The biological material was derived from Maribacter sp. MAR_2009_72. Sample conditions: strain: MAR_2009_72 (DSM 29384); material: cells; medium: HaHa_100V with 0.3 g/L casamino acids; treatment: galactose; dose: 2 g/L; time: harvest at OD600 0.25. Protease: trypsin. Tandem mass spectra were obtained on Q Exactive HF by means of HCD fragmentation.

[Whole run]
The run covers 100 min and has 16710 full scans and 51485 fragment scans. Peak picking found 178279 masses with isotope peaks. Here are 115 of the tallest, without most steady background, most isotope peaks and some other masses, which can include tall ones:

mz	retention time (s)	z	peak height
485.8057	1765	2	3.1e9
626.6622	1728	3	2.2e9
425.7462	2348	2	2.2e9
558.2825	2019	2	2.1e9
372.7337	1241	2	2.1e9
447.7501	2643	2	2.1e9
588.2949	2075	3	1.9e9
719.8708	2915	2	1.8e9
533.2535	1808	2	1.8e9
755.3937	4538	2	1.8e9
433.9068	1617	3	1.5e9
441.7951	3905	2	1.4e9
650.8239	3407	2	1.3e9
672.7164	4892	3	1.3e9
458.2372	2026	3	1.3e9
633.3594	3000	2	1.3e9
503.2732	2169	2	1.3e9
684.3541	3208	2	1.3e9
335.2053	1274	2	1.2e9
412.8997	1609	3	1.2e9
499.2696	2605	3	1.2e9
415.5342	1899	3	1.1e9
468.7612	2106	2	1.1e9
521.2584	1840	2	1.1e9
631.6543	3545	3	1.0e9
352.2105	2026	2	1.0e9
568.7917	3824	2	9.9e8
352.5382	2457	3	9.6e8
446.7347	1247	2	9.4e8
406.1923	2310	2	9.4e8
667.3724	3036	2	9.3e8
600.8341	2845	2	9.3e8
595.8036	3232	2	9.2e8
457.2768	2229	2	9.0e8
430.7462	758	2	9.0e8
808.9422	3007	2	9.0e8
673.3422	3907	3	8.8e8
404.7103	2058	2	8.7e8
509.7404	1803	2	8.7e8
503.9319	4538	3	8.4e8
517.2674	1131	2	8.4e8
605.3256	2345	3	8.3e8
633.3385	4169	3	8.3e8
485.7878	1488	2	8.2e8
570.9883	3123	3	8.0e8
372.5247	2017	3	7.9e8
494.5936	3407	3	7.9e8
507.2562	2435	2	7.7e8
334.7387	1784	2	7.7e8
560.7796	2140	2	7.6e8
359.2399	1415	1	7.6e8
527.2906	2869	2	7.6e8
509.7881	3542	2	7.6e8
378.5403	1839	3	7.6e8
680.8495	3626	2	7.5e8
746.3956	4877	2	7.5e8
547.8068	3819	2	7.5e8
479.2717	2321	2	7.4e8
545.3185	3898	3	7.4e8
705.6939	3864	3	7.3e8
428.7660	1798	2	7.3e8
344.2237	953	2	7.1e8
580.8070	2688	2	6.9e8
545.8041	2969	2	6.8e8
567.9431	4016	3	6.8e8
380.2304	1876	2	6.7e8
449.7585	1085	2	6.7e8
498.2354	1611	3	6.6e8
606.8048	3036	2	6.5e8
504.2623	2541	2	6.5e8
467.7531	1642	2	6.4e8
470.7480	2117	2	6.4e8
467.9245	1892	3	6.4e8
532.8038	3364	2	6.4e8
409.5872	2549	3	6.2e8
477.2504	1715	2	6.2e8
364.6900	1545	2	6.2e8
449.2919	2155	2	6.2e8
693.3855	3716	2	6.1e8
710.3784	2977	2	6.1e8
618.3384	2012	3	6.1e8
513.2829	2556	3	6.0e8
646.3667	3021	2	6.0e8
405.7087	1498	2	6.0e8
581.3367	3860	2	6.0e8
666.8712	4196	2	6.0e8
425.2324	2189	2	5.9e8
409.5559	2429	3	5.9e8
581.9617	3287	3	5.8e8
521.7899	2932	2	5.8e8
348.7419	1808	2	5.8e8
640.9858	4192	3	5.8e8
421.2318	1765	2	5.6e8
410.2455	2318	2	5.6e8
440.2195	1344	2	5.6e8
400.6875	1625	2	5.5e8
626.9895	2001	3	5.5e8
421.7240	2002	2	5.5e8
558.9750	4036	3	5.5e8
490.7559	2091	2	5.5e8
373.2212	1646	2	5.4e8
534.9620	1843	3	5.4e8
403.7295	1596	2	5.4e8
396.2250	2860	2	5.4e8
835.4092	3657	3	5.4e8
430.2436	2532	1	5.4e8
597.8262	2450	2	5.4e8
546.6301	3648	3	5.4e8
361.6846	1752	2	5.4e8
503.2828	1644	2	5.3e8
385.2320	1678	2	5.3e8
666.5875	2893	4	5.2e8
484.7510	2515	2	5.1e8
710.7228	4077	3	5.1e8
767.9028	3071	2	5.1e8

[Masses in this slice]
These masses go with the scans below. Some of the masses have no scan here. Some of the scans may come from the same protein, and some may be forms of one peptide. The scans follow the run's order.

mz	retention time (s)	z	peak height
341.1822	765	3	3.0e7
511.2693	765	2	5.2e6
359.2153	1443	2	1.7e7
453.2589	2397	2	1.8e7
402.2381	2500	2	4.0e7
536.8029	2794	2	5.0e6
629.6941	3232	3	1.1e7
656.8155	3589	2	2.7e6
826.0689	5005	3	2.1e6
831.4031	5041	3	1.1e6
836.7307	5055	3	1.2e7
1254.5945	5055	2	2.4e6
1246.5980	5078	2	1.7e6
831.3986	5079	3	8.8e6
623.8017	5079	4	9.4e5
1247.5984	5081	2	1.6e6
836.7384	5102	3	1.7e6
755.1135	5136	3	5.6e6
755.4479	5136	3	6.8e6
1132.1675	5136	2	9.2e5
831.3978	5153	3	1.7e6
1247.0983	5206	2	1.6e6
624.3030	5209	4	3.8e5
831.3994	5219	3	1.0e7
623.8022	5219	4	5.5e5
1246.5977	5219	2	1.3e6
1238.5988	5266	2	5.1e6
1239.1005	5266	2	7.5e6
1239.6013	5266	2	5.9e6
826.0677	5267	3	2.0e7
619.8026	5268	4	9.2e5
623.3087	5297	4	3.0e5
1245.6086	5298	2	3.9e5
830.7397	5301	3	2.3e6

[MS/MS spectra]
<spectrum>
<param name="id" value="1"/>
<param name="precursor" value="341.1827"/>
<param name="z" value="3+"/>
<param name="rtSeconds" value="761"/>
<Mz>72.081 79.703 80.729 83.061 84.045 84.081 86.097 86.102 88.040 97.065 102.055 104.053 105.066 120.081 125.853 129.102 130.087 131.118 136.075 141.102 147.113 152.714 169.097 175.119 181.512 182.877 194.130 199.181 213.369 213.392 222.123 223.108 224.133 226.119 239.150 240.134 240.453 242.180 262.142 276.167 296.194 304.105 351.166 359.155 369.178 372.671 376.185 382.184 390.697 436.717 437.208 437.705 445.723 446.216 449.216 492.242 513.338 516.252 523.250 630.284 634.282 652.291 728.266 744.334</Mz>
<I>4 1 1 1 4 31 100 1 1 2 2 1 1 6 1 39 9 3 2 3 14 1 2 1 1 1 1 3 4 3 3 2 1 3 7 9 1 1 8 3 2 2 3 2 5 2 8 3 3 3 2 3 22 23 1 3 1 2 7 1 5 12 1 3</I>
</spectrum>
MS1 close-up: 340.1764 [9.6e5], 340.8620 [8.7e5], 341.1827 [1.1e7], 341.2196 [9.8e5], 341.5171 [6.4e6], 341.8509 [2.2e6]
Call: IQKEFNDK
ID confidence: near certain
Matched peaks: 84.05 imm(E-H2O), 84.08 imm(K-NH3), 86.10 imm(L/I), 88.04 imm(D), 102.06 imm(E), 120.08 imm(F), 129.10 y1-H2O, 130.09 y1-NH3, 147.11 y1, 262.14 y2, 359.16 y3-NH3, 376.19 y3, 382.18 y6-NH3^2, 390.70 y6^2, 445.72 y7-H2O^2, 446.22 y7-NH3^2, 523.25 y4, 634.28 y5-H2O, 652.29 y5

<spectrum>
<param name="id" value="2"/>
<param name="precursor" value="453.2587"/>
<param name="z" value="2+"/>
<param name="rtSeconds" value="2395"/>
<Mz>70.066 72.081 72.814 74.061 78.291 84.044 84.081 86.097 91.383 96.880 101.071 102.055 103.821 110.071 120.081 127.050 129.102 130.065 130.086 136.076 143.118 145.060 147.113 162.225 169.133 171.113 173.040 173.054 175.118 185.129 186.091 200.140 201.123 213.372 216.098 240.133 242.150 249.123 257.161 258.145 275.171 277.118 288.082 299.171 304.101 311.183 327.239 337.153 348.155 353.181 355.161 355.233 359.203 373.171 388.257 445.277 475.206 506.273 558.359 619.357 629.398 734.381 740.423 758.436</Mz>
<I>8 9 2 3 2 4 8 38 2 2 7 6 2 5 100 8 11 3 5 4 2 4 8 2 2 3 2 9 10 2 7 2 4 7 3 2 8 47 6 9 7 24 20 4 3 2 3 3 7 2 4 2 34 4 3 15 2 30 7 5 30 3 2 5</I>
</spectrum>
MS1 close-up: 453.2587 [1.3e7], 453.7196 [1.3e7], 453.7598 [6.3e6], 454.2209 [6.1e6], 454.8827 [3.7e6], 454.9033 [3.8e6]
Call: FEALGLQK
ID confidence: near certain
Matched peaks: 84.04 imm(E-H2O), 84.08 imm(K-NH3), 86.10 imm(L/I), 101.07 imm(Q), 102.06 imm(E), 120.08 imm(F), 129.10 y1-H2O, 130.09 y1-NH3, 143.12 internal LG-CO, 147.11 y1, 171.11 internal LG, 185.13 internal AL, 242.15 internal LQ, 249.12 a2, 257.16 y2-H2O, 258.15 y2-NH3, 275.17 y2, 277.12 b2, 299.17 internal GLQ, 348.16 b3, 355.23 internal ALGL, 388.26 y3, 445.28 y4, 558.36 y5, 629.40 y6, 740.42 y7-H2O, 758.44 y7
Apparently also in the isolation window: GDDLFPSR (2+), giving 173.05 b2, 175.12 y1, 288.08 b3, 359.20 y3, 506.27 y4, 619.36 y5, 734.38 y6

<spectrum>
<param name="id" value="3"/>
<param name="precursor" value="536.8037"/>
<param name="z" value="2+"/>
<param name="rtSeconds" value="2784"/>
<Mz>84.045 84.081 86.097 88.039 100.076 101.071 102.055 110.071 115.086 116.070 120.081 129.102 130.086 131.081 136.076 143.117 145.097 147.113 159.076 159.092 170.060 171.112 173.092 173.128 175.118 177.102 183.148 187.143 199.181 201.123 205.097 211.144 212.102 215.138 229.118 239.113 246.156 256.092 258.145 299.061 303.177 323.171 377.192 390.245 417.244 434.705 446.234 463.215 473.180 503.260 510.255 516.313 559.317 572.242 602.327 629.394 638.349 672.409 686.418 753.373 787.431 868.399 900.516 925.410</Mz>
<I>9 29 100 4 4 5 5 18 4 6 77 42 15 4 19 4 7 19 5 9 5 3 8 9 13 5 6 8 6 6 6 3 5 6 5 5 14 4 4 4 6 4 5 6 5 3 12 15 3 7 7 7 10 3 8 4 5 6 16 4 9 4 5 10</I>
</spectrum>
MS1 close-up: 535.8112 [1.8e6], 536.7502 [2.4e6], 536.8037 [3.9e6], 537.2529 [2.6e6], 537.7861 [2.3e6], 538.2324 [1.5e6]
Call: EGSIGLVIER
ID confidence: very likely
From: 3-hydroxyanthranilate 3,4-dioxygenase (nbaC, A0A1H4KHD4, Maribacter dokdonensis)
Matched peaks: 84.05 imm(E-H2O), 86.10 imm(L/I), 102.06 a1, 159.08 a2, 175.12 y1, 256.09 b3-H2O, 258.15 internal GSI, 417.24 y3, 516.31 y4, 629.39 y5, 638.35 b7-H2O, 686.42 y6

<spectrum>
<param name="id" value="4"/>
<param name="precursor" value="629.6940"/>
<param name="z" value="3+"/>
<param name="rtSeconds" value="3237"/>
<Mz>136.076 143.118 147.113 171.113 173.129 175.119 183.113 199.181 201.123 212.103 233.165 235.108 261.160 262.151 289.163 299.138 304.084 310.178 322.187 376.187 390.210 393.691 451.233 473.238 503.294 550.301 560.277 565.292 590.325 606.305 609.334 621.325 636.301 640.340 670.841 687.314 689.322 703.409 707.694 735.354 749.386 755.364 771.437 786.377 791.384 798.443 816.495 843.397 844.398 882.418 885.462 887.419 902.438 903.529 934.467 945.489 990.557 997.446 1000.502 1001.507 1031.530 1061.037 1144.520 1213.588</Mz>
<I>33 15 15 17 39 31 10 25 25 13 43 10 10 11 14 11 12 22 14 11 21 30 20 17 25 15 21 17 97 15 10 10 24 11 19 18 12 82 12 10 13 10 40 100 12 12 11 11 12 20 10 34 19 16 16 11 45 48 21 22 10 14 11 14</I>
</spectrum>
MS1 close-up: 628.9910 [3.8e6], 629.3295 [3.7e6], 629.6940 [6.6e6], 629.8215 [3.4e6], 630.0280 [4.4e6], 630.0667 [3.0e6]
Call: VKNNLQTVSSLLSLQSR
ID confidence: near certain
From: histidine kinase (SAMN05192540_2303, A0A1H4PL96, Maribacter dokdonensis)
Matched peaks: 175.12 y1, 262.15 y2, 390.21 y3, 503.29 y4, 590.33 y5, 703.41 y6, 798.44 b7, 816.50 y7, 903.53 y8, 990.56 y9
Apparently also in the isolation window: AIHEVPPHFTPNIENAIYYYK (4+), giving 147.11 y1, 310.18 y2, 322.19 b3, 451.23 b4, 473.24 y3, 550.30 b5, 636.30 y4, 749.39 y5, 934.47 y7

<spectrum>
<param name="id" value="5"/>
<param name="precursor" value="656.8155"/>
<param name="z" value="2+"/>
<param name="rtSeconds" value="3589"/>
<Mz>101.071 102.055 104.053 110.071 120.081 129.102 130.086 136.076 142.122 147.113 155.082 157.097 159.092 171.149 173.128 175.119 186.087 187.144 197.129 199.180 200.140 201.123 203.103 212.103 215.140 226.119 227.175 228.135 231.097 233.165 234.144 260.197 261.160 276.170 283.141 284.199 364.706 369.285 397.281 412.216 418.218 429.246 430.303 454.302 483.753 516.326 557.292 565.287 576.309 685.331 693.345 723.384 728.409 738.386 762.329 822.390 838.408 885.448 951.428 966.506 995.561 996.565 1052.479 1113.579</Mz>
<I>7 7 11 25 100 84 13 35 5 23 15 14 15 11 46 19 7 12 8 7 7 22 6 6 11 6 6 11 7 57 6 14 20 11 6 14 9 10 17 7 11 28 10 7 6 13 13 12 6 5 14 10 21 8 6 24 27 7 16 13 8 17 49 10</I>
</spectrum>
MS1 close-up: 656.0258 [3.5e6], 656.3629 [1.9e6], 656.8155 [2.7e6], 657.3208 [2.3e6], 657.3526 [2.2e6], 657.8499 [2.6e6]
Call: FLTEEQFGWR
ID confidence: very likely
From: Glycosyltransferase involved in cell wall bisynthesis (SAMN05192545_1477, A0ABY0UDC7, Maribacter dokdonensis)
Matched peaks: 101.07 imm(Q), 102.06 imm(E), 120.08 imm(F), 159.09 imm(W), 175.12 y1, 233.17 a2, 261.16 b2, 418.22 y3, 565.29 y4, 693.35 y5, 822.39 y6, 951.43 y7, 1052.48 y8

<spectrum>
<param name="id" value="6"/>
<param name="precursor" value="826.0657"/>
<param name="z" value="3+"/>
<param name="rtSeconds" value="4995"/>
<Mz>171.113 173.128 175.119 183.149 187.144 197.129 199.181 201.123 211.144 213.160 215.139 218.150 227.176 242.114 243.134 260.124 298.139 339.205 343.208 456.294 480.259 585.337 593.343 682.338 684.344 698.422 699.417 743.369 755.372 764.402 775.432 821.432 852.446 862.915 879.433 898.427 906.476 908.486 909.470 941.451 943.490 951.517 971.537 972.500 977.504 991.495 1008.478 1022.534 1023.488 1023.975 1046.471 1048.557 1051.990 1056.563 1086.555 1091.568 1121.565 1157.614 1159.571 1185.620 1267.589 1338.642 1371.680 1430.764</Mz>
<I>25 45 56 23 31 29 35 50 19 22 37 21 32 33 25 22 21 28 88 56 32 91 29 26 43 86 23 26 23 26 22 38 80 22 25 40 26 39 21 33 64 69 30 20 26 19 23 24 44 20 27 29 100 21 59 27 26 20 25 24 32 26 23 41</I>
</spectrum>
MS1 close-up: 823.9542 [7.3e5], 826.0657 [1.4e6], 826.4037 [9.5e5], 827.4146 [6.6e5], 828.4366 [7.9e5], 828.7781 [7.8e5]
Call: WVDTVMELMDAVDSWIELPAR
ID confidence: very likely
Matched peaks: 175.12 y1, 343.21 y3, 456.29 y4, 585.34 y5, 698.42 y6, 743.37 y13-NH3^2, 971.54 y8, 1086.56 y9, 1185.62 y10, 1371.68 y12

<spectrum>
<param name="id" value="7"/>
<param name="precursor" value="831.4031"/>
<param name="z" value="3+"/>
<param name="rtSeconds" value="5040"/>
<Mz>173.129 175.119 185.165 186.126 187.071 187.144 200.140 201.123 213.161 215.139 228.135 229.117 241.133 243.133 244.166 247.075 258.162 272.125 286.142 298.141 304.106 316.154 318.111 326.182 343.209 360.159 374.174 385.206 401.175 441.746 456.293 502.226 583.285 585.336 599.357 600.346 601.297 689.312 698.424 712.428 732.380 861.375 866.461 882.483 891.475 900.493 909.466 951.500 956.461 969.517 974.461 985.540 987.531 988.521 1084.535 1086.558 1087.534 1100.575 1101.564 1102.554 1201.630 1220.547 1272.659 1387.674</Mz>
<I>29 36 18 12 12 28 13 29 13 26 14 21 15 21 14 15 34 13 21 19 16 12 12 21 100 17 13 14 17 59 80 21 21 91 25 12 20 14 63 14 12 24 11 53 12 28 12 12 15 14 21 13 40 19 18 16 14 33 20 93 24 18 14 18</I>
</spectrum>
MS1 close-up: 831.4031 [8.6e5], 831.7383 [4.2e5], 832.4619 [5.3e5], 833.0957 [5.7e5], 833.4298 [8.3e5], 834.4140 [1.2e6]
Relative to scan 6, this peptide measures about 16.01 Da heavier. Shared peaks include scan 6's y1, y3, y4, y5 and y6. Shifted by that mass: scan 6's y8 to 987.53, y9 to 1102.55, y10 to 1201.63, y12 to 1387.67.
Call: WVDTVMELMDAVDSW(+15.99)IELPAR
ID confidence: near certain
Matched peaks: 173.13 internal TV-CO, 175.12 y1, 187.07 internal DA, 201.12 internal TV, 215.14 internal EL-CO, 243.13 internal EL, 247.08 internal MD, 258.16 a2, 286.14 internal DAV, 318.11 internal MDA, 326.18 y3-NH3, 343.21 y3, 360.16 internal VME, 374.17 internal MEL, 401.18 b3, 441.75 y7-H2O^2, 456.29 y4, 502.23 b4, 583.29 b5-H2O, 585.34 y5, 601.30 b5, 698.42 y6, 861.38 b7, 882.48 y7-H2O, 900.49 y7, 956.46 b8-H2O, 969.52 y8-H2O, 974.46 b8, 987.53 y8, 1084.54 y9-H2O, 1102.55 y9, 1201.63 y10, 1220.55 b10, 1272.66 y11, 1387.67 y12

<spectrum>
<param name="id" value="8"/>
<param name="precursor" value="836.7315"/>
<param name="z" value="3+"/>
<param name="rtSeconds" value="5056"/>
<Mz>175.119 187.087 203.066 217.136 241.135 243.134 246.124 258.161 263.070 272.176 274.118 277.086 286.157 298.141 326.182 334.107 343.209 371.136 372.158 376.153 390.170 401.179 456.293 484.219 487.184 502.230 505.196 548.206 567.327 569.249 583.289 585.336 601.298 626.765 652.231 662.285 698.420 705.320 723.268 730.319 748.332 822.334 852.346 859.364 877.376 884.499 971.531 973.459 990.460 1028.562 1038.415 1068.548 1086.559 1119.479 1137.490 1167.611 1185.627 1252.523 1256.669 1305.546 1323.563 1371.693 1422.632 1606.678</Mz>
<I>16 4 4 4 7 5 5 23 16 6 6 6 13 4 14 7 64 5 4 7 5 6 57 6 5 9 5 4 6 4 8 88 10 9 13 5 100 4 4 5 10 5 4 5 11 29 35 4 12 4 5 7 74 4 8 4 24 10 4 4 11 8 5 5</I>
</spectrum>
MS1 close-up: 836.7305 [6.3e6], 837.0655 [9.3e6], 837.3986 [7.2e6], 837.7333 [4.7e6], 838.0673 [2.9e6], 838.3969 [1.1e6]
Against scan 7, the neutral mass is about 15.99 Da heavier. The peaks in common include that scan's b3, b4, b5, y1, y3, y4, y5 and y6. Moved by the same mass: that scan's b7 to 877.38, b8 to 990.46.
Call: WVDTVM(+15.99)ELM(+15.99)DAVDSWIELPAR
ID confidence: near certain
Matched peaks: 175.12 y1, 203.07 internal DS, 243.13 internal EL, 246.12 internal SW-CO, 258.16 a2, 263.07 internal M(+15.99)D, 274.12 internal SW, 277.09 internal M(+15.99)E, 286.16 b2, 326.18 y3-NH3, 334.11 internal M(+15.99)DA, 343.21 y3, 372.16 internal M(+15.99)EL-H2O, 376.15 internal VM(+15.99)E, 390.17 internal M(+15.99)EL, 401.18 b3, 456.29 y4, 484.22 b4-H2O, 502.23 b4, 505.20 internal ELM(+15.99)D, 567.33 y5-H2O, 583.29 b5-H2O, 585.34 y5, 601.30 b5, 698.42 y6, 730.32 b6-H2O, 748.33 b6, 859.36 b7-H2O, 877.38 b7, 884.50 y7, 971.53 y8, 990.46 b8, 1068.55 y9-H2O, 1086.56 y9, 1119.48 b9-H2O, 1137.49 b9, 1167.61 y10-H2O, 1185.63 y10, 1252.52 b10, 1256.67 y11, 1305.55 b11-H2O, 1323.56 b11, 1371.69 y12, 1422.63 b12, 1606.68 b14-H2O

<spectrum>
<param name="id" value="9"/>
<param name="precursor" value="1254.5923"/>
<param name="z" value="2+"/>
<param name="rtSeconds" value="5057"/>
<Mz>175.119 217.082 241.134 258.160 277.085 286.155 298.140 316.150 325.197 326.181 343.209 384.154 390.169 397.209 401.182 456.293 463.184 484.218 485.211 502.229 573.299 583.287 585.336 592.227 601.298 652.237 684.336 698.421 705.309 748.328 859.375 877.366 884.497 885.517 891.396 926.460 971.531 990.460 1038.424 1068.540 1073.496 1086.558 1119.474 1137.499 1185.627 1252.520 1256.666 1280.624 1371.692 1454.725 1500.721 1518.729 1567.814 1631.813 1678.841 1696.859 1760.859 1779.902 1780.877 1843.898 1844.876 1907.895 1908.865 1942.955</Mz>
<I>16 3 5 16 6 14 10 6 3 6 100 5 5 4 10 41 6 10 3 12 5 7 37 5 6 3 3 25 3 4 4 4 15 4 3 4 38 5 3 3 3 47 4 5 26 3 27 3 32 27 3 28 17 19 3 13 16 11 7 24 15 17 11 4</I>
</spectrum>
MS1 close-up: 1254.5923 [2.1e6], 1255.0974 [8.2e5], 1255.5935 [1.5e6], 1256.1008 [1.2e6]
The same neutral mass as scan 8, in a different charge state and at about the same time. The peaks in common include that scan's y5, y6, y7, y8, y9, y10, y11 and y12.
Call: WVDTVM(+15.99)ELM(+15.99)DAVDSWIELPAR
ID confidence: near certain
Matched peaks: 175.12 y1, 217.08 internal DT, 258.16 a2, 277.09 internal M(+15.99)E, 286.16 b2, 298.14 internal VDT-H2O, 316.15 internal VDT, 325.20 y3-H2O, 326.18 y3-NH3, 343.21 y3, 390.17 internal M(+15.99)EL, 401.18 b3, 456.29 y4, 463.18 internal DTVM(+15.99), 484.22 b4-H2O, 502.23 b4, 583.29 b5-H2O, 585.34 y5, 601.30 b5, 684.34 b6-CH4SO, 698.42 y6, 748.33 b6, 884.50 y7, 926.46 b8-CH4SO, 971.53 y8, 990.46 b8, 1068.54 y9-H2O, 1073.50 b9-CH4SO, 1086.56 y9, 1137.50 b9, 1185.63 y10, 1252.52 b10, 1256.67 y11, 1371.69 y12, 1454.73 y13-CH4SO, 1500.72 y13-H2O, 1518.73 y13, 1567.81 y14-CH4SO, 1631.81 y14, 1696.86 y15-CH4SO, 1760.86 y15, 1843.90 y16-CH4SO, 1907.90 y16, 1942.96 y17-CH4SO

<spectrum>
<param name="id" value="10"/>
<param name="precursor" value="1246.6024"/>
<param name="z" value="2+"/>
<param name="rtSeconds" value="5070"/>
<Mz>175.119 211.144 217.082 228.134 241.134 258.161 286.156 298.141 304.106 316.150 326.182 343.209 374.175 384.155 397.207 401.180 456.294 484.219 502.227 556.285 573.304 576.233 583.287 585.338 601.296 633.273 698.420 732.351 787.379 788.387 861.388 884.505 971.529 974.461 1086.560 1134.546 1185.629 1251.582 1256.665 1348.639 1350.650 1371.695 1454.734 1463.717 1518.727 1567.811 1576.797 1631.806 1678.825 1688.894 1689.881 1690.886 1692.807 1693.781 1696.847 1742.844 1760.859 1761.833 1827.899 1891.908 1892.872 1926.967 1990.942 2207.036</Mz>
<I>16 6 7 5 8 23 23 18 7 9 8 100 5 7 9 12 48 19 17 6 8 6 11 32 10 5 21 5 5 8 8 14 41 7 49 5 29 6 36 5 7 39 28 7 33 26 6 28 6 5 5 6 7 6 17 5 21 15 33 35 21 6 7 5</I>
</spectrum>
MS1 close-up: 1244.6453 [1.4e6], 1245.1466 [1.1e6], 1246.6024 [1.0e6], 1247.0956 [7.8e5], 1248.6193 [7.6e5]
Same neutral mass as scan 7, in a different charge state. A modification may sit on another residue here, which would move the fragments between the two sites. Shared peaks include that scan's b5, b7, b8, y1, y3, y4, y5 and y6.
Call: WVDTVMELM(+15.99)DAVDSWIELPAR
ID confidence: very likely
Matched peaks: 175.12 y1, 211.14 internal LP, 217.08 internal DT, 258.16 a2, 286.16 b2, 298.14 internal VDT-H2O, 316.15 internal VDT, 326.18 y3-NH3, 343.21 y3, 374.18 internal MEL, 401.18 b3, 456.29 y4, 484.22 b4-H2O, 502.23 b4, 573.30 a5, 583.29 b5-H2O, 585.34 y5, 601.30 b5, 698.42 y6, 732.35 b6, 861.39 b7, 884.51 y7, 971.53 y8, 974.46 b8, 1086.56 y9, 1185.63 y10, 1256.67 y11, 1371.70 y12, 1454.73 y13-CH4SO, 1518.73 y13, 1567.81 y14-CH4SO, 1631.81 y14, 1696.85 y15-CH4SO, 1742.84 y15-H2O, 1760.86 y15, 1827.90 y16-CH4SO, 1891.91 y16, 1926.97 y17-CH4SO, 1990.94 y17, 2207.04 y19

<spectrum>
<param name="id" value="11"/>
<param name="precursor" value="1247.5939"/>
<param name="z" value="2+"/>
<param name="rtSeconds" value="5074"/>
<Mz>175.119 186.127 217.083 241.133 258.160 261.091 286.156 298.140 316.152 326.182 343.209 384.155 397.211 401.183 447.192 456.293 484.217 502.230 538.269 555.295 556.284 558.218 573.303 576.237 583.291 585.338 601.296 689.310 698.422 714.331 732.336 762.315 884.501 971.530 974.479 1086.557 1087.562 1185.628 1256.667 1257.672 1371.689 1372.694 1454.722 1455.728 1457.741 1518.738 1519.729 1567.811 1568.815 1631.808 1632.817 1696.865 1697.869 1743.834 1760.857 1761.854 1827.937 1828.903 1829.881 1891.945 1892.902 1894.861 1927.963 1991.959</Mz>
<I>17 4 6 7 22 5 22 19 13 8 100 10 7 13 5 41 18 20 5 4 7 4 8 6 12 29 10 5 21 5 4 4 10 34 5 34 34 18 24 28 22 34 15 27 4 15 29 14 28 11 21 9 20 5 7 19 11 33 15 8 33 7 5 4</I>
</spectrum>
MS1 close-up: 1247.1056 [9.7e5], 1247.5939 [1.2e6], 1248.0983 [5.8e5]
Call: WVDTVMELM(+15.99)DAVDSWIELPAR picked at isotope +2
ID confidence: near certain
Matched peaks: 175.12 y1, 217.08 internal DT, 258.16 a2, 261.09 internal ME, 286.16 b2, 298.14 internal VDT-H2O, 316.15 internal VDT, 326.18 y3-NH3, 343.21 y3, 401.18 b3, 447.19 internal DTVM, 456.29 y4, 484.22 b4-H2O, 502.23 b4, 573.30 a5, 583.29 b5-H2O, 585.34 y5, 601.30 b5, 698.42 y6, 714.33 b6-H2O, 732.34 b6, 884.50 y7, 971.53 y8, 1086.56 y9, 1087.56 y9 isotope, 1185.63 y10, 1256.67 y11, 1257.67 y11 isotope, 1371.69 y12, 1372.69 y12 isotope, 1454.72 y13-CH4SO, 1455.73 y13-CH4SO isotope, 1518.74 y13, 1519.73 y13 isotope, 1567.81 y14-CH4SO, 1568.82 y14-CH4SO isotope, 1631.81 y14, 1632.82 y14 isotope, 1696.87 y15-CH4SO, 1697.87 y15-CH4SO isotope, 1743.83 y15-NH3, 1760.86 y15, 1761.85 y15 isotope

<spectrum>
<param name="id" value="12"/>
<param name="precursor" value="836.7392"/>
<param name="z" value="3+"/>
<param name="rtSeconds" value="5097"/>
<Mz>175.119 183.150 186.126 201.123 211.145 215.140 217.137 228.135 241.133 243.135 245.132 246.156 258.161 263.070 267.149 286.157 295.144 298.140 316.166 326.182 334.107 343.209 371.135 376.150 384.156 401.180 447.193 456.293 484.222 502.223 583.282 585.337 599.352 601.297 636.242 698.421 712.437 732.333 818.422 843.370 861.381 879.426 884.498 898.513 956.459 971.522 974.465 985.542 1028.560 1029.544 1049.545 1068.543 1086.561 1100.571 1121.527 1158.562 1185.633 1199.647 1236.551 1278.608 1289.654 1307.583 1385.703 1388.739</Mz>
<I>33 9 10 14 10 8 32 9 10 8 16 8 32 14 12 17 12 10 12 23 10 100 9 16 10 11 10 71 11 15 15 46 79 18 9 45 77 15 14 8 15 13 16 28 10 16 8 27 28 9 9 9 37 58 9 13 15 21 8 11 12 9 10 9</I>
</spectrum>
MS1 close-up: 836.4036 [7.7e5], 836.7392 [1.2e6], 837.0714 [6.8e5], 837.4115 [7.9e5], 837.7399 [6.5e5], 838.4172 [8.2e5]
Same precursor as scan 8. Recurring here: scan 8's y3, y4, y5, y6, y7, y8, y9 and y10.
Call: WVDTVM(+15.99)ELM(+15.99)DAVDSWIELPAR
ID confidence: very likely
Matched peaks: 175.12 y1, 183.15 internal LP-CO, 201.12 internal TV, 211.15 internal LP, 215.14 internal EL-CO, 243.14 internal EL, 246.16 y2, 258.16 a2, 263.07 internal M(+15.99)D, 286.16 b2, 326.18 y3-NH3, 334.11 internal M(+15.99)DA, 343.21 y3, 401.18 b3, 447.19 internal LM(+15.99)DA, 456.29 y4, 484.22 b4-H2O, 502.22 b4, 583.28 b5-H2O, 585.34 y5, 601.30 b5, 698.42 y6, 884.50 y7, 971.52 y8, 1068.54 y9-H2O, 1086.56 y9, 1185.63 y10

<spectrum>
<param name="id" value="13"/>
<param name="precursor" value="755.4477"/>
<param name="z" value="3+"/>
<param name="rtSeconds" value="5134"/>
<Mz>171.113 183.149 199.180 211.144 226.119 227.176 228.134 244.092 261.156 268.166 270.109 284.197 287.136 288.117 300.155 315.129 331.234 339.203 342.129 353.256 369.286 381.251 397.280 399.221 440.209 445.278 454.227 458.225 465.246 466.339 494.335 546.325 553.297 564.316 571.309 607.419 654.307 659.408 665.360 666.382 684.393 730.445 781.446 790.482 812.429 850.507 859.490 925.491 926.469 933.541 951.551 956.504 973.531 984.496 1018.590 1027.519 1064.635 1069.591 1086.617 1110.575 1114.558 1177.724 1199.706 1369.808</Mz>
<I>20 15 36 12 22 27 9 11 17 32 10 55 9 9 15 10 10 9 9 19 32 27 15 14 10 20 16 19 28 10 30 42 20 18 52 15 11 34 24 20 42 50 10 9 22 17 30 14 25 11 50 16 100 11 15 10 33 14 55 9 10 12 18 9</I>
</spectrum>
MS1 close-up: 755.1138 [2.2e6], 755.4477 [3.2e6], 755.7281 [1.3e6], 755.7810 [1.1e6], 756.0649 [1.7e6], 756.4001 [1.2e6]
Call: LGIDTAIPLGLLINEALTNALK picked at isotope +1
ID confidence: near certain
From: histidine kinase (SAMN05192540_2303, A0A1H4PL96, Maribacter dokdonensis)
Matched peaks: 171.11 b2, 183.15 internal IP-CO, 199.18 internal LL-CO, 211.14 internal IP, 227.18 internal LL, 228.13 internal IN, 244.09 internal NE, 268.17 internal PLG, 270.11 internal DTA-H2O, 284.20 b3, 287.14 internal TNA, 288.12 internal DTA, 315.13 internal NEA, 331.23 y3, 381.25 internal IPLG, 397.28 internal LGLL, 399.22 b4, 445.28 y4, 494.34 internal PLGLL, 546.33 y5, 553.30 b6-H2O, 571.31 b6, 607.42 internal PLGLLI, 659.41 y6, 666.38 b7-H2O, 684.39 b7, 730.45 y7, 781.45 b8, 790.48 y15^2, 859.49 y8, 933.54 b10-H2O, 951.55 b10, 956.50 y9-NH3, 973.53 y9, 1064.64 b11, 1069.59 y10-NH3, 1086.62 y10, 1177.72 b12, 1199.71 y11, 1369.81 y13

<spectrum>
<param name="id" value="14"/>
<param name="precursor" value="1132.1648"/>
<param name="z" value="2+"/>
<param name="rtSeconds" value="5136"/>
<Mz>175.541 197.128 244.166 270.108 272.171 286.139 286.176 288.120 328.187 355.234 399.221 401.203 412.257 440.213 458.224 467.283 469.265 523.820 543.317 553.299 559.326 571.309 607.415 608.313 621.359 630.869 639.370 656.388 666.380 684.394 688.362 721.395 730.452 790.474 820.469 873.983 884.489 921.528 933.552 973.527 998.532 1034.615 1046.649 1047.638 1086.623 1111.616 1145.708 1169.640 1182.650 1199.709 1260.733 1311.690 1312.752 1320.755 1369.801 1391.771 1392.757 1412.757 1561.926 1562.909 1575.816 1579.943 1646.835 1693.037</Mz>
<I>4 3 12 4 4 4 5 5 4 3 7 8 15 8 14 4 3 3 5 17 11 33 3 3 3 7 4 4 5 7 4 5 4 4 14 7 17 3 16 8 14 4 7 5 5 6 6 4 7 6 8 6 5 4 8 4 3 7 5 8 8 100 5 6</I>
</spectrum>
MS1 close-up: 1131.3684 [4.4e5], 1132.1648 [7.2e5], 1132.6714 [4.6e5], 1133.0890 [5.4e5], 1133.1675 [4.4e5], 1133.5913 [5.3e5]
Call: LGIDTAIPLGLLINEALTNALK
ID confidence: very likely
From: histidine kinase (SAMN05192540_2303, A0A1H4PL96, Maribacter dokdonensis)
Matched peaks: 270.11 internal DTA-H2O, 286.14 internal GID, 286.18 internal TAI, 288.12 internal DTA, 399.22 b4, 401.20 internal IDTA, 543.32 a6, 553.30 b6-H2O, 571.31 b6, 607.42 internal PLGLLI, 666.38 b7-H2O, 684.39 b7, 730.45 y7, 790.47 y15^2, 933.55 b10-H2O, 973.53 y9, 1086.62 y10, 1182.65 y11-NH3, 1199.71 y11, 1369.80 y13, 1561.93 y15-H2O, 1562.91 y15-NH3, 1579.94 y15, 1693.04 y16

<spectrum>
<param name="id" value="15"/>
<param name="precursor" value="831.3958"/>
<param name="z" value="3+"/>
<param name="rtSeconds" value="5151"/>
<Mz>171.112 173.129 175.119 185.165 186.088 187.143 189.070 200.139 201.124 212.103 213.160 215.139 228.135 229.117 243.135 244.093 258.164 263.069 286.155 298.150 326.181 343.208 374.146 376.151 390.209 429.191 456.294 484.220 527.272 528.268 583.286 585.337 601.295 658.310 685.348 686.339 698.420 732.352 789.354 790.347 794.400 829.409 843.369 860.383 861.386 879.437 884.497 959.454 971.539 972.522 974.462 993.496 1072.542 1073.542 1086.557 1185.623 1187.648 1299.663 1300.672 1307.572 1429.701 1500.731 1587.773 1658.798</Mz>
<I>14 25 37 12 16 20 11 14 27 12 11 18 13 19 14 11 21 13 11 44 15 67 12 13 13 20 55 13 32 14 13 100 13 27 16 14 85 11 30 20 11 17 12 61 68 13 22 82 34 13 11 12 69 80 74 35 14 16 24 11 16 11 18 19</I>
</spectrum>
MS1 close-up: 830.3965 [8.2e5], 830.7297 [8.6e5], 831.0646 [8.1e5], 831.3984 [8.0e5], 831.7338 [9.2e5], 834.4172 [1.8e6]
The same precursor as scan 7, but 2 min later. A modification may sit on another residue here, which would move the fragments between the two sites. Shared peaks include scan 7's b5, b7, b8, y1, y3, y4, y5 and y6.
Call: WVDTVMELM(+15.99)DAVDSWIELPAR
ID confidence: near certain
Matched peaks: 171.11 internal AV, 173.13 internal TV-CO, 175.12 y1, 201.12 internal TV, 215.14 internal EL-CO, 243.14 internal EL, 258.16 a2, 263.07 internal M(+15.99)D, 286.16 b2, 326.18 y3-NH3, 343.21 y3, 376.15 internal LM(+15.99)D, 456.29 y4, 484.22 b4-H2O, 583.29 b5-H2O, 585.34 y5, 601.30 b5, 686.34 y12^2, 698.42 y6, 732.35 b6, 843.37 b7-H2O, 861.39 b7, 884.50 y7, 971.54 y8, 974.46 b8, 1086.56 y9, 1185.62 y10, 1307.57 b11, 1500.73 y13-H2O
Apparently also in the isolation window: GMGGAMDLVASAENIIVAMMHTNR (3+), giving 189.07 b2, 374.15 b5, 390.21 y3, 527.27 y4, 658.31 y5, 789.35 y6, 860.38 y7, 959.45 y8, 1072.54 y9, 1299.66 y11

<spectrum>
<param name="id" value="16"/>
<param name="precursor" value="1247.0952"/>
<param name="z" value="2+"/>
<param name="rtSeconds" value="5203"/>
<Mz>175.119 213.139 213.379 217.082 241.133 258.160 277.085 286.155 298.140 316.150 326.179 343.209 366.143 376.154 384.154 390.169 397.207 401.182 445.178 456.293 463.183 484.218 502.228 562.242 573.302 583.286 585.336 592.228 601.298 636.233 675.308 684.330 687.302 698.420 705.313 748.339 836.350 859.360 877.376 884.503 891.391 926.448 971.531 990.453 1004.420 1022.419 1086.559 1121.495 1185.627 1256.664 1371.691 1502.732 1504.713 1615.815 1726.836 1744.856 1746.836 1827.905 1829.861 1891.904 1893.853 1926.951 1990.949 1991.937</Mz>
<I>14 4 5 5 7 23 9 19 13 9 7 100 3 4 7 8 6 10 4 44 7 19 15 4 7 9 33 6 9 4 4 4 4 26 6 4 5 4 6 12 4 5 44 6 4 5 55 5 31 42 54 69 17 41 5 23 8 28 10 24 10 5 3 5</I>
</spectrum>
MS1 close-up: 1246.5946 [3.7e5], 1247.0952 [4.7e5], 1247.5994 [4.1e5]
Call: WVDTVM(+15.99)ELMDAVDSWIELPAR picked at isotope +1
ID confidence: near certain
Matched peaks: 175.12 y1, 217.08 internal DT, 258.16 a2, 277.09 internal M(+15.99)E, 286.16 b2, 298.14 internal VDT-H2O, 316.15 internal VDT, 326.18 y3-NH3, 343.21 y3, 376.15 internal VM(+15.99)E, 390.17 internal M(+15.99)EL, 401.18 b3, 456.29 y4, 463.18 internal DTVM(+15.99), 484.22 b4-H2O, 502.23 b4, 573.30 a5, 583.29 b5-H2O, 585.34 y5, 601.30 b5, 698.42 y6, 748.34 b6, 859.36 b7-H2O, 877.38 b7, 884.50 y7, 971.53 y8, 990.45 b8, 1086.56 y9, 1121.50 b9, 1185.63 y10, 1256.66 y11, 1371.69 y12, 1502.73 y13, 1615.82 y14, 1726.84 y15-H2O, 1744.86 y15, 1827.91 y16-CH4SO, 1891.90 y16, 1990.95 y17, 1991.94 y17 isotope

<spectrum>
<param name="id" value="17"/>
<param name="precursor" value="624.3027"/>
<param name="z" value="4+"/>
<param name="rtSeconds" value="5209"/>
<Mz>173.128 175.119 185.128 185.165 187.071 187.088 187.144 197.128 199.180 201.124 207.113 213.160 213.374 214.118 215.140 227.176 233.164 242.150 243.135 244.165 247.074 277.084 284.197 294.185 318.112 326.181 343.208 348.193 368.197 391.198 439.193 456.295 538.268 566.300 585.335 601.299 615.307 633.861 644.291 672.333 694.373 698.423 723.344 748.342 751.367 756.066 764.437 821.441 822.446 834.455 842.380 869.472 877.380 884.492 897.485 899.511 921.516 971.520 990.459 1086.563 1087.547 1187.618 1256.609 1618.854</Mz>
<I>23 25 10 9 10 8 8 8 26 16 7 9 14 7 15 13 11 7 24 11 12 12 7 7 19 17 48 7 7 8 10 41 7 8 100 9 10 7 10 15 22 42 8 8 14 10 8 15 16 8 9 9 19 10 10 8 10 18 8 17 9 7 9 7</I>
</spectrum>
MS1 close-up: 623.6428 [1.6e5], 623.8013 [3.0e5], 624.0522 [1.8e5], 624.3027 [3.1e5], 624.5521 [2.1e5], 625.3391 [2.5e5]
Call: WVDTVM(+15.99)ELMDAVDSWIELPAR picked at isotope +2
ID confidence: near certain
Matched peaks: 175.12 y1, 318.11 internal MDA, 326.18 y3-NH3, 343.21 y3, 456.30 y4, 585.34 y5, 601.30 b5, 698.42 y6, 748.34 b6, 877.38 b7, 884.49 y7, 971.52 y8, 990.46 b8, 1086.56 y9

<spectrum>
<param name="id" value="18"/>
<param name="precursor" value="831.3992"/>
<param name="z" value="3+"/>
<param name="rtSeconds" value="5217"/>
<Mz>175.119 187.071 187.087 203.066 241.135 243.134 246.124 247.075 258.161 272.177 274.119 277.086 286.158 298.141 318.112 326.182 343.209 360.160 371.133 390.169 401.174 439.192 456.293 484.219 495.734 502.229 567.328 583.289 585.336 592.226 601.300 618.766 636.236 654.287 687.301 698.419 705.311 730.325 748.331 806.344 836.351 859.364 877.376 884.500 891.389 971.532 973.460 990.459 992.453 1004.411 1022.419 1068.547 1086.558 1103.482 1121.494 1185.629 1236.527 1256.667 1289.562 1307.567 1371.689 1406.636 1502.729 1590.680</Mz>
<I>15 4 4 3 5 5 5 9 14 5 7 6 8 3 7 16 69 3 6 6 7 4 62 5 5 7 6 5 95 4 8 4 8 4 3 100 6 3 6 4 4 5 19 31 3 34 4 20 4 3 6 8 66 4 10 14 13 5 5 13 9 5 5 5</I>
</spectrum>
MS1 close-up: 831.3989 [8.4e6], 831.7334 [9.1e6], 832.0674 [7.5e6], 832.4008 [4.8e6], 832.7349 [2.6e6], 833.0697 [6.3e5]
The same precursor as scan 15. A modification may sit on another residue here, which would move the fragments between the two sites. The peaks in common include scan 15's y3, y4, y5, y6, y7, y8, y9 and y10.
Call: WVDTVM(+15.99)ELMDAVDSWIELPAR
ID confidence: near certain
Matched peaks: 175.12 y1, 187.07 internal DA, 203.07 internal DS, 243.13 internal EL, 246.12 internal SW-CO, 247.08 internal MD, 258.16 a2, 274.12 internal SW, 277.09 internal M(+15.99)E, 286.16 b2, 318.11 internal MDA, 326.18 y3-NH3, 343.21 y3, 360.16 internal LMD, 390.17 internal M(+15.99)EL, 456.29 y4, 484.22 b4-H2O, 502.23 b4, 567.33 y5-H2O, 583.29 b5-H2O, 585.34 y5, 601.30 b5, 698.42 y6, 730.33 b6-H2O, 748.33 b6, 859.36 b7-H2O, 877.38 b7, 884.50 y7, 971.53 y8, 990.46 b8, 1068.55 y9-H2O, 1086.56 y9, 1103.48 b9-H2O, 1121.49 b9, 1185.63 y10, 1236.53 b10, 1256.67 y11, 1289.56 b11-H2O, 1307.57 b11, 1371.69 y12, 1406.64 b12, 1502.73 y13, 1590.68 b14-H2O

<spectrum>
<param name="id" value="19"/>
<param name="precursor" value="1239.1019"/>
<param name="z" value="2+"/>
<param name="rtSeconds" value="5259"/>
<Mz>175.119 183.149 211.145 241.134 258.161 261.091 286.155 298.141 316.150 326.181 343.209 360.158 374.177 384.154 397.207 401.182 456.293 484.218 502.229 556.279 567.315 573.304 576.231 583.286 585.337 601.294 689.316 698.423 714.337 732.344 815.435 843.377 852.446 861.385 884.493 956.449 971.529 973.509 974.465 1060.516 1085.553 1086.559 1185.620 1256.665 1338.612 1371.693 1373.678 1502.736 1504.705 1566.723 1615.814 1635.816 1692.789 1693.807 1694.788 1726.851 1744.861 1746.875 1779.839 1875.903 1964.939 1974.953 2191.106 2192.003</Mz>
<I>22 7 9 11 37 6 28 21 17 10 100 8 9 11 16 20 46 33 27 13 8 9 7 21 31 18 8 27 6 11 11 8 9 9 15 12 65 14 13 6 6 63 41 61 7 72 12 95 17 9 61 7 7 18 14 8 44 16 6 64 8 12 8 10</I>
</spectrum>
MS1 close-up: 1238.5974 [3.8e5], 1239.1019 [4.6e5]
Call: WVDTVMELMDAVDSWIELPAR picked at isotope +1
ID confidence: near certain
Matched peaks: 175.12 y1, 183.15 internal LP-CO, 211.15 internal LP, 258.16 a2, 261.09 internal ME, 286.16 b2, 298.14 internal VDT-H2O, 316.15 internal VDT, 326.18 y3-NH3, 343.21 y3, 360.16 internal VME, 374.18 internal MEL, 401.18 b3, 456.29 y4, 484.22 b4-H2O, 502.23 b4, 573.30 a5, 583.29 b5-H2O, 585.34 y5, 601.29 b5, 698.42 y6, 732.34 b6, 843.38 b7-H2O, 861.39 b7, 884.49 y7, 956.45 b8-H2O, 971.53 y8, 974.47 b8, 1086.56 y9, 1185.62 y10, 1256.67 y11, 1371.69 y12, 1502.74 y13, 1615.81 y14, 1726.85 y15-H2O, 1744.86 y15, 1875.90 y16, 1974.95 y17

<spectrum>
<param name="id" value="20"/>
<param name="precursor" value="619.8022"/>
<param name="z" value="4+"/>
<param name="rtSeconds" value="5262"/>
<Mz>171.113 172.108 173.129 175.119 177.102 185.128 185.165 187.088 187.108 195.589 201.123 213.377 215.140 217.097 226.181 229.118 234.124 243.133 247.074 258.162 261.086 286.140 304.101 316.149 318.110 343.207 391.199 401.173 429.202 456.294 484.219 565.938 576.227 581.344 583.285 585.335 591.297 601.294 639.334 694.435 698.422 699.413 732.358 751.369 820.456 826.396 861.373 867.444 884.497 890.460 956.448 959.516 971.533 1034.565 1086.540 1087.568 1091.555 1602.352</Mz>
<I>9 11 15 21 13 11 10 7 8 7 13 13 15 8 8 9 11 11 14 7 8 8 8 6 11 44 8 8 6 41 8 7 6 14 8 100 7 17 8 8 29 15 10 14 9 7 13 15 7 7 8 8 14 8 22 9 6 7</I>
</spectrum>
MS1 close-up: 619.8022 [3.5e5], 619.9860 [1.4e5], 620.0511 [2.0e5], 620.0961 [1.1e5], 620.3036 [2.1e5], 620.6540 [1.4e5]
The same neutral mass as scan 6, at another charge, but 4 min later. Recurring here: that scan's y1, y3, y4, y5, y6, y8 and y9.
Call: WVDTVMELMDAVDSWIELPAR
ID confidence: near certain
Matched peaks: 171.11 internal AV, 172.11 y3^2, 173.13 internal TV-CO, 175.12 y1, 201.12 internal TV, 215.14 internal EL-CO, 243.13 internal EL, 247.07 internal MD, 258.16 a2, 286.14 internal DAV, 316.15 internal VDT, 318.11 internal MDA, 343.21 y3, 456.29 y4, 484.22 b4-H2O, 583.29 b5-H2O, 585.34 y5, 601.29 b5, 698.42 y6, 861.37 b7, 884.50 y7, 956.45 b8-H2O, 971.53 y8, 1086.54 y9

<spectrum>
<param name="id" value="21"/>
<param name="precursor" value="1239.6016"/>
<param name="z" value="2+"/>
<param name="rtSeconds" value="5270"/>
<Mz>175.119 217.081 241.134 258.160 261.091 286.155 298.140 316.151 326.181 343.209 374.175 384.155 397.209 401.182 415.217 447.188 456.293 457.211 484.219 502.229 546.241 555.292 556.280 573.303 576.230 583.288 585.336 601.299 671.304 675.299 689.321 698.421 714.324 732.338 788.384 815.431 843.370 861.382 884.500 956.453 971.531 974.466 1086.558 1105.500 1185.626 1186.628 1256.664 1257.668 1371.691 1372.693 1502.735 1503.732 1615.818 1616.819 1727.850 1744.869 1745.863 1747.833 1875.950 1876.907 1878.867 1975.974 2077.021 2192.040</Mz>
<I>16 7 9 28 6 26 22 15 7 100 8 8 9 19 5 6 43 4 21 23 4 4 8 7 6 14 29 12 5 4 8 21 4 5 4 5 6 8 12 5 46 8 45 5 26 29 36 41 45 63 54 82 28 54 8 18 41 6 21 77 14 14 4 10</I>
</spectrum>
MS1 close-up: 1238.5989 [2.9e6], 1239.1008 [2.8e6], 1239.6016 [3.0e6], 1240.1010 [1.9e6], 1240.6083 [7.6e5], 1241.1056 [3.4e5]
Call: WVDTVMELMDAVDSWIELPAR picked at isotope +2
ID confidence: near certain
Matched peaks: 175.12 y1, 217.08 internal DT, 258.16 a2, 261.09 internal ME, 286.16 b2, 298.14 internal VDT-H2O, 316.15 internal VDT, 326.18 y3-NH3, 343.21 y3, 374.18 internal MEL, 401.18 b3, 415.22 internal VDTV, 447.19 internal DTVM, 456.29 y4, 484.22 b4-H2O, 502.23 b4, 573.30 a5, 583.29 b5-H2O, 585.34 y5, 601.30 b5, 698.42 y6, 714.32 b6-H2O, 732.34 b6, 843.37 b7-H2O, 861.38 b7, 884.50 y7, 956.45 b8-H2O, 971.53 y8, 974.47 b8, 1086.56 y9, 1105.50 b9, 1185.63 y10, 1186.63 y10 isotope, 1256.66 y11, 1257.67 y11 isotope, 1371.69 y12, 1372.69 y12 isotope, 1502.74 y13, 1503.73 y13 isotope, 1615.82 y14, 1616.82 y14 isotope, 1744.87 y15, 1745.86 y15 isotope

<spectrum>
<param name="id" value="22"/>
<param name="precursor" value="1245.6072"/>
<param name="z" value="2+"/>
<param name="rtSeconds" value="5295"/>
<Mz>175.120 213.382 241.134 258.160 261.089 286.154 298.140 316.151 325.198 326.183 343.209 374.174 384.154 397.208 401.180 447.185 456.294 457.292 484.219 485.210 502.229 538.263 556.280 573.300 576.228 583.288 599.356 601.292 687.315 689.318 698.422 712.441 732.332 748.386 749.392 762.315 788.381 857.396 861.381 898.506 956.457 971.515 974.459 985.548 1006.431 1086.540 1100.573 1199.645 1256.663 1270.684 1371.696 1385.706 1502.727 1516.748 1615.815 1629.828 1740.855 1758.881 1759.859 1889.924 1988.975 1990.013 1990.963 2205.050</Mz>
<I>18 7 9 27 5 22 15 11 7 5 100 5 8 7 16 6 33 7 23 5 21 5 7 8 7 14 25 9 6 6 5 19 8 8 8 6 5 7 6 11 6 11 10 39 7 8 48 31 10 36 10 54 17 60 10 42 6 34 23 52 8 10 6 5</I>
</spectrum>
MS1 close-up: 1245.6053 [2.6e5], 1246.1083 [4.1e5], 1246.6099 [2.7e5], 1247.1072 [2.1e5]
Compared with scan 20, the neutral mass is about 14.02 Da heavier. The peaks in common include scan 20's b5, b7, y1, y3 and y4. Shifted by that mass: scan 20's y5 to 599.36, y6 to 712.44, y7 to 898.51, y8 to 985.55, y9 to 1100.57.
Call: WVDTVMELMDAVDSWIE(+14.02)LPAR
ID confidence: very likely
Matched peaks: 175.12 y1, 258.16 a2, 261.09 internal ME, 286.15 b2, 298.14 internal VDT-H2O, 316.15 internal VDT, 325.20 y3-H2O, 326.18 y3-NH3, 343.21 y3, 374.17 internal MEL, 401.18 b3, 456.29 y4, 484.22 b4-H2O, 502.23 b4, 573.30 a5, 583.29 b5-H2O, 599.36 y5, 601.29 b5, 712.44 y6, 732.33 b6, 861.38 b7, 898.51 y7, 956.46 b8-H2O, 974.46 b8, 985.55 y8, 1100.57 y9, 1199.65 y10, 1270.68 y11, 1385.71 y12, 1516.75 y13, 1629.83 y14, 1740.86 y15-H2O, 1758.88 y15, 1889.92 y16, 1988.98 y17, 2205.05 y19

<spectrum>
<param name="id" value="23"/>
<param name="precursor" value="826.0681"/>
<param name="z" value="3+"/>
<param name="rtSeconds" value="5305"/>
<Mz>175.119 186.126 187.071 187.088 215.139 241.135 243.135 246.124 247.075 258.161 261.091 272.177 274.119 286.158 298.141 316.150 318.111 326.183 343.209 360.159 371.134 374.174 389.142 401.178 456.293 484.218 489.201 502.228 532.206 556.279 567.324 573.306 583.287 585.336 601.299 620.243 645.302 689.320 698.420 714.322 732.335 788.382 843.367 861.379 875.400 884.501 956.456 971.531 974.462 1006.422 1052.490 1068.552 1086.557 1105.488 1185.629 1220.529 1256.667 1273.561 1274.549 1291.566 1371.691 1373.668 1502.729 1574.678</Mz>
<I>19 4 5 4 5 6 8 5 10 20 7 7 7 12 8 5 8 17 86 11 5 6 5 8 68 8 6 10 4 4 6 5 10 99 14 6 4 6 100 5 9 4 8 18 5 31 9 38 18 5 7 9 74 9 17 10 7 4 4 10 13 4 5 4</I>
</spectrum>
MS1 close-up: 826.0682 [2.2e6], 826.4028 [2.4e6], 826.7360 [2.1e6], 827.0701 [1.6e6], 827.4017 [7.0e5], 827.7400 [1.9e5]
Same neutral mass as scan 20, in a different charge state. Shared peaks include that scan's y1, y3, y4, y5, y6, y7, y8 and y9.
Call: WVDTVMELMDAVDSWIELPAR
ID confidence: near certain
Matched peaks: 175.12 y1, 187.07 internal DA, 215.14 internal EL-CO, 243.14 internal EL, 246.12 internal SW-CO, 247.08 internal MD, 258.16 a2, 261.09 internal ME, 274.12 internal SW, 286.16 b2, 298.14 internal VDT-H2O, 316.15 internal VDT, 318.11 internal MDA, 326.18 y3-NH3, 343.21 y3, 360.16 internal VME, 371.13 internal DSW-H2O, 374.17 internal MEL, 389.14 internal DSW, 401.18 b3, 456.29 y4, 484.22 b4-H2O, 489.20 internal ELMD, 502.23 b4, 567.32 y5-H2O, 573.31 a5, 583.29 b5-H2O, 585.34 y5, 601.30 b5, 698.42 y6, 714.32 b6-H2O, 732.34 b6, 843.37 b7-H2O, 861.38 b7, 884.50 y7, 956.46 b8-H2O, 971.53 y8, 974.46 b8, 1068.55 y9-H2O, 1086.56 y9, 1185.63 y10, 1220.53 b10, 1256.67 y11, 1273.56 b11-H2O, 1291.57 b11, 1371.69 y12, 1502.73 y13, 1574.68 b14-H2O

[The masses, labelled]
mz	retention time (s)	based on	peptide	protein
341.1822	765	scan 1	IQKEFNDK	-
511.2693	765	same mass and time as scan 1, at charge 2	IQKEFNDK	-
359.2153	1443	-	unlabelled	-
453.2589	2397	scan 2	FEALGLQK	-
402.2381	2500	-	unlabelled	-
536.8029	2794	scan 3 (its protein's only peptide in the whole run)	EGSIGLVIER	nbaC (rests on one peptide)
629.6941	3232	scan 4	VKNNLQTVSSLLSLQSR	histidine kinase (A0A1H4PL96)
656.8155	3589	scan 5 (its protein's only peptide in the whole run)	FLTEEQFGWR	Glycosyltransferase involved in cell wall bisynthesis (A0ABY0UDC7) (rests on one peptide)
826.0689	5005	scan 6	WVDTVMELMDAVDSWIELPAR	-
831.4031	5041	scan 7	WVDTVMELMDAVDSW(+15.99)IELPAR	-
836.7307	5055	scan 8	WVDTVM(+15.99)ELM(+15.99)DAVDSWIELPAR	-
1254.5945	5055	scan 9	WVDTVM(+15.99)ELM(+15.99)DAVDSWIELPAR	-
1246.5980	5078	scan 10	WVDTVMELM(+15.99)DAVDSWIELPAR	-
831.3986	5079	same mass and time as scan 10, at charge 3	WVDTVMELM(+15.99)DAVDSWIELPAR	-
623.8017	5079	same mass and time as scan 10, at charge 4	WVDTVMELM(+15.99)DAVDSWIELPAR	-
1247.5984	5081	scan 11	WVDTVMELM(+15.99)DAVDSWIELPAR picked at isotope +2	-
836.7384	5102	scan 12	WVDTVM(+15.99)ELM(+15.99)DAVDSWIELPAR	-
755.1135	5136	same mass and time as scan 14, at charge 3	LGIDTAIPLGLLINEALTNALK	histidine kinase (A0A1H4PL96)
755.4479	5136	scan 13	LGIDTAIPLGLLINEALTNALK picked at isotope +1	histidine kinase (A0A1H4PL96)
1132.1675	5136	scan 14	LGIDTAIPLGLLINEALTNALK	histidine kinase (A0A1H4PL96)
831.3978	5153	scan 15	WVDTVMELM(+15.99)DAVDSWIELPAR	-
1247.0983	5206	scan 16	WVDTVM(+15.99)ELMDAVDSWIELPAR picked at isotope +1	-
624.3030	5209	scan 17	WVDTVM(+15.99)ELMDAVDSWIELPAR picked at isotope +2	-
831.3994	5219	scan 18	WVDTVM(+15.99)ELMDAVDSWIELPAR	-
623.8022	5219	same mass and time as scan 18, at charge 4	WVDTVM(+15.99)ELMDAVDSWIELPAR	-
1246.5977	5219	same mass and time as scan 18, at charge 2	WVDTVM(+15.99)ELMDAVDSWIELPAR	-
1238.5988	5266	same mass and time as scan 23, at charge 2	WVDTVMELMDAVDSWIELPAR	-
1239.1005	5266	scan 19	WVDTVMELMDAVDSWIELPAR picked at isotope +1	-
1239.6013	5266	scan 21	WVDTVMELMDAVDSWIELPAR picked at isotope +2	-
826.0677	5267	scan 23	WVDTVMELMDAVDSWIELPAR	-
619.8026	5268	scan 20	WVDTVMELMDAVDSWIELPAR	-
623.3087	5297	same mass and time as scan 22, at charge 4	WVDTVMELMDAVDSWIE(+14.02)LPAR	-
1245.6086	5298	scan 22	WVDTVMELMDAVDSWIE(+14.02)LPAR	-
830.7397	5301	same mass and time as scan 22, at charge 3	WVDTVMELMDAVDSWIE(+14.02)LPAR	-

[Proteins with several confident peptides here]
- Scans 4, 13 and 14: 2 peptides of histidine kinase (SAMN05192540_2303, A0A1H4PL96, Maribacter dokdonensis). These scans cover residues 207-223 and 295-316 of its 406 residues.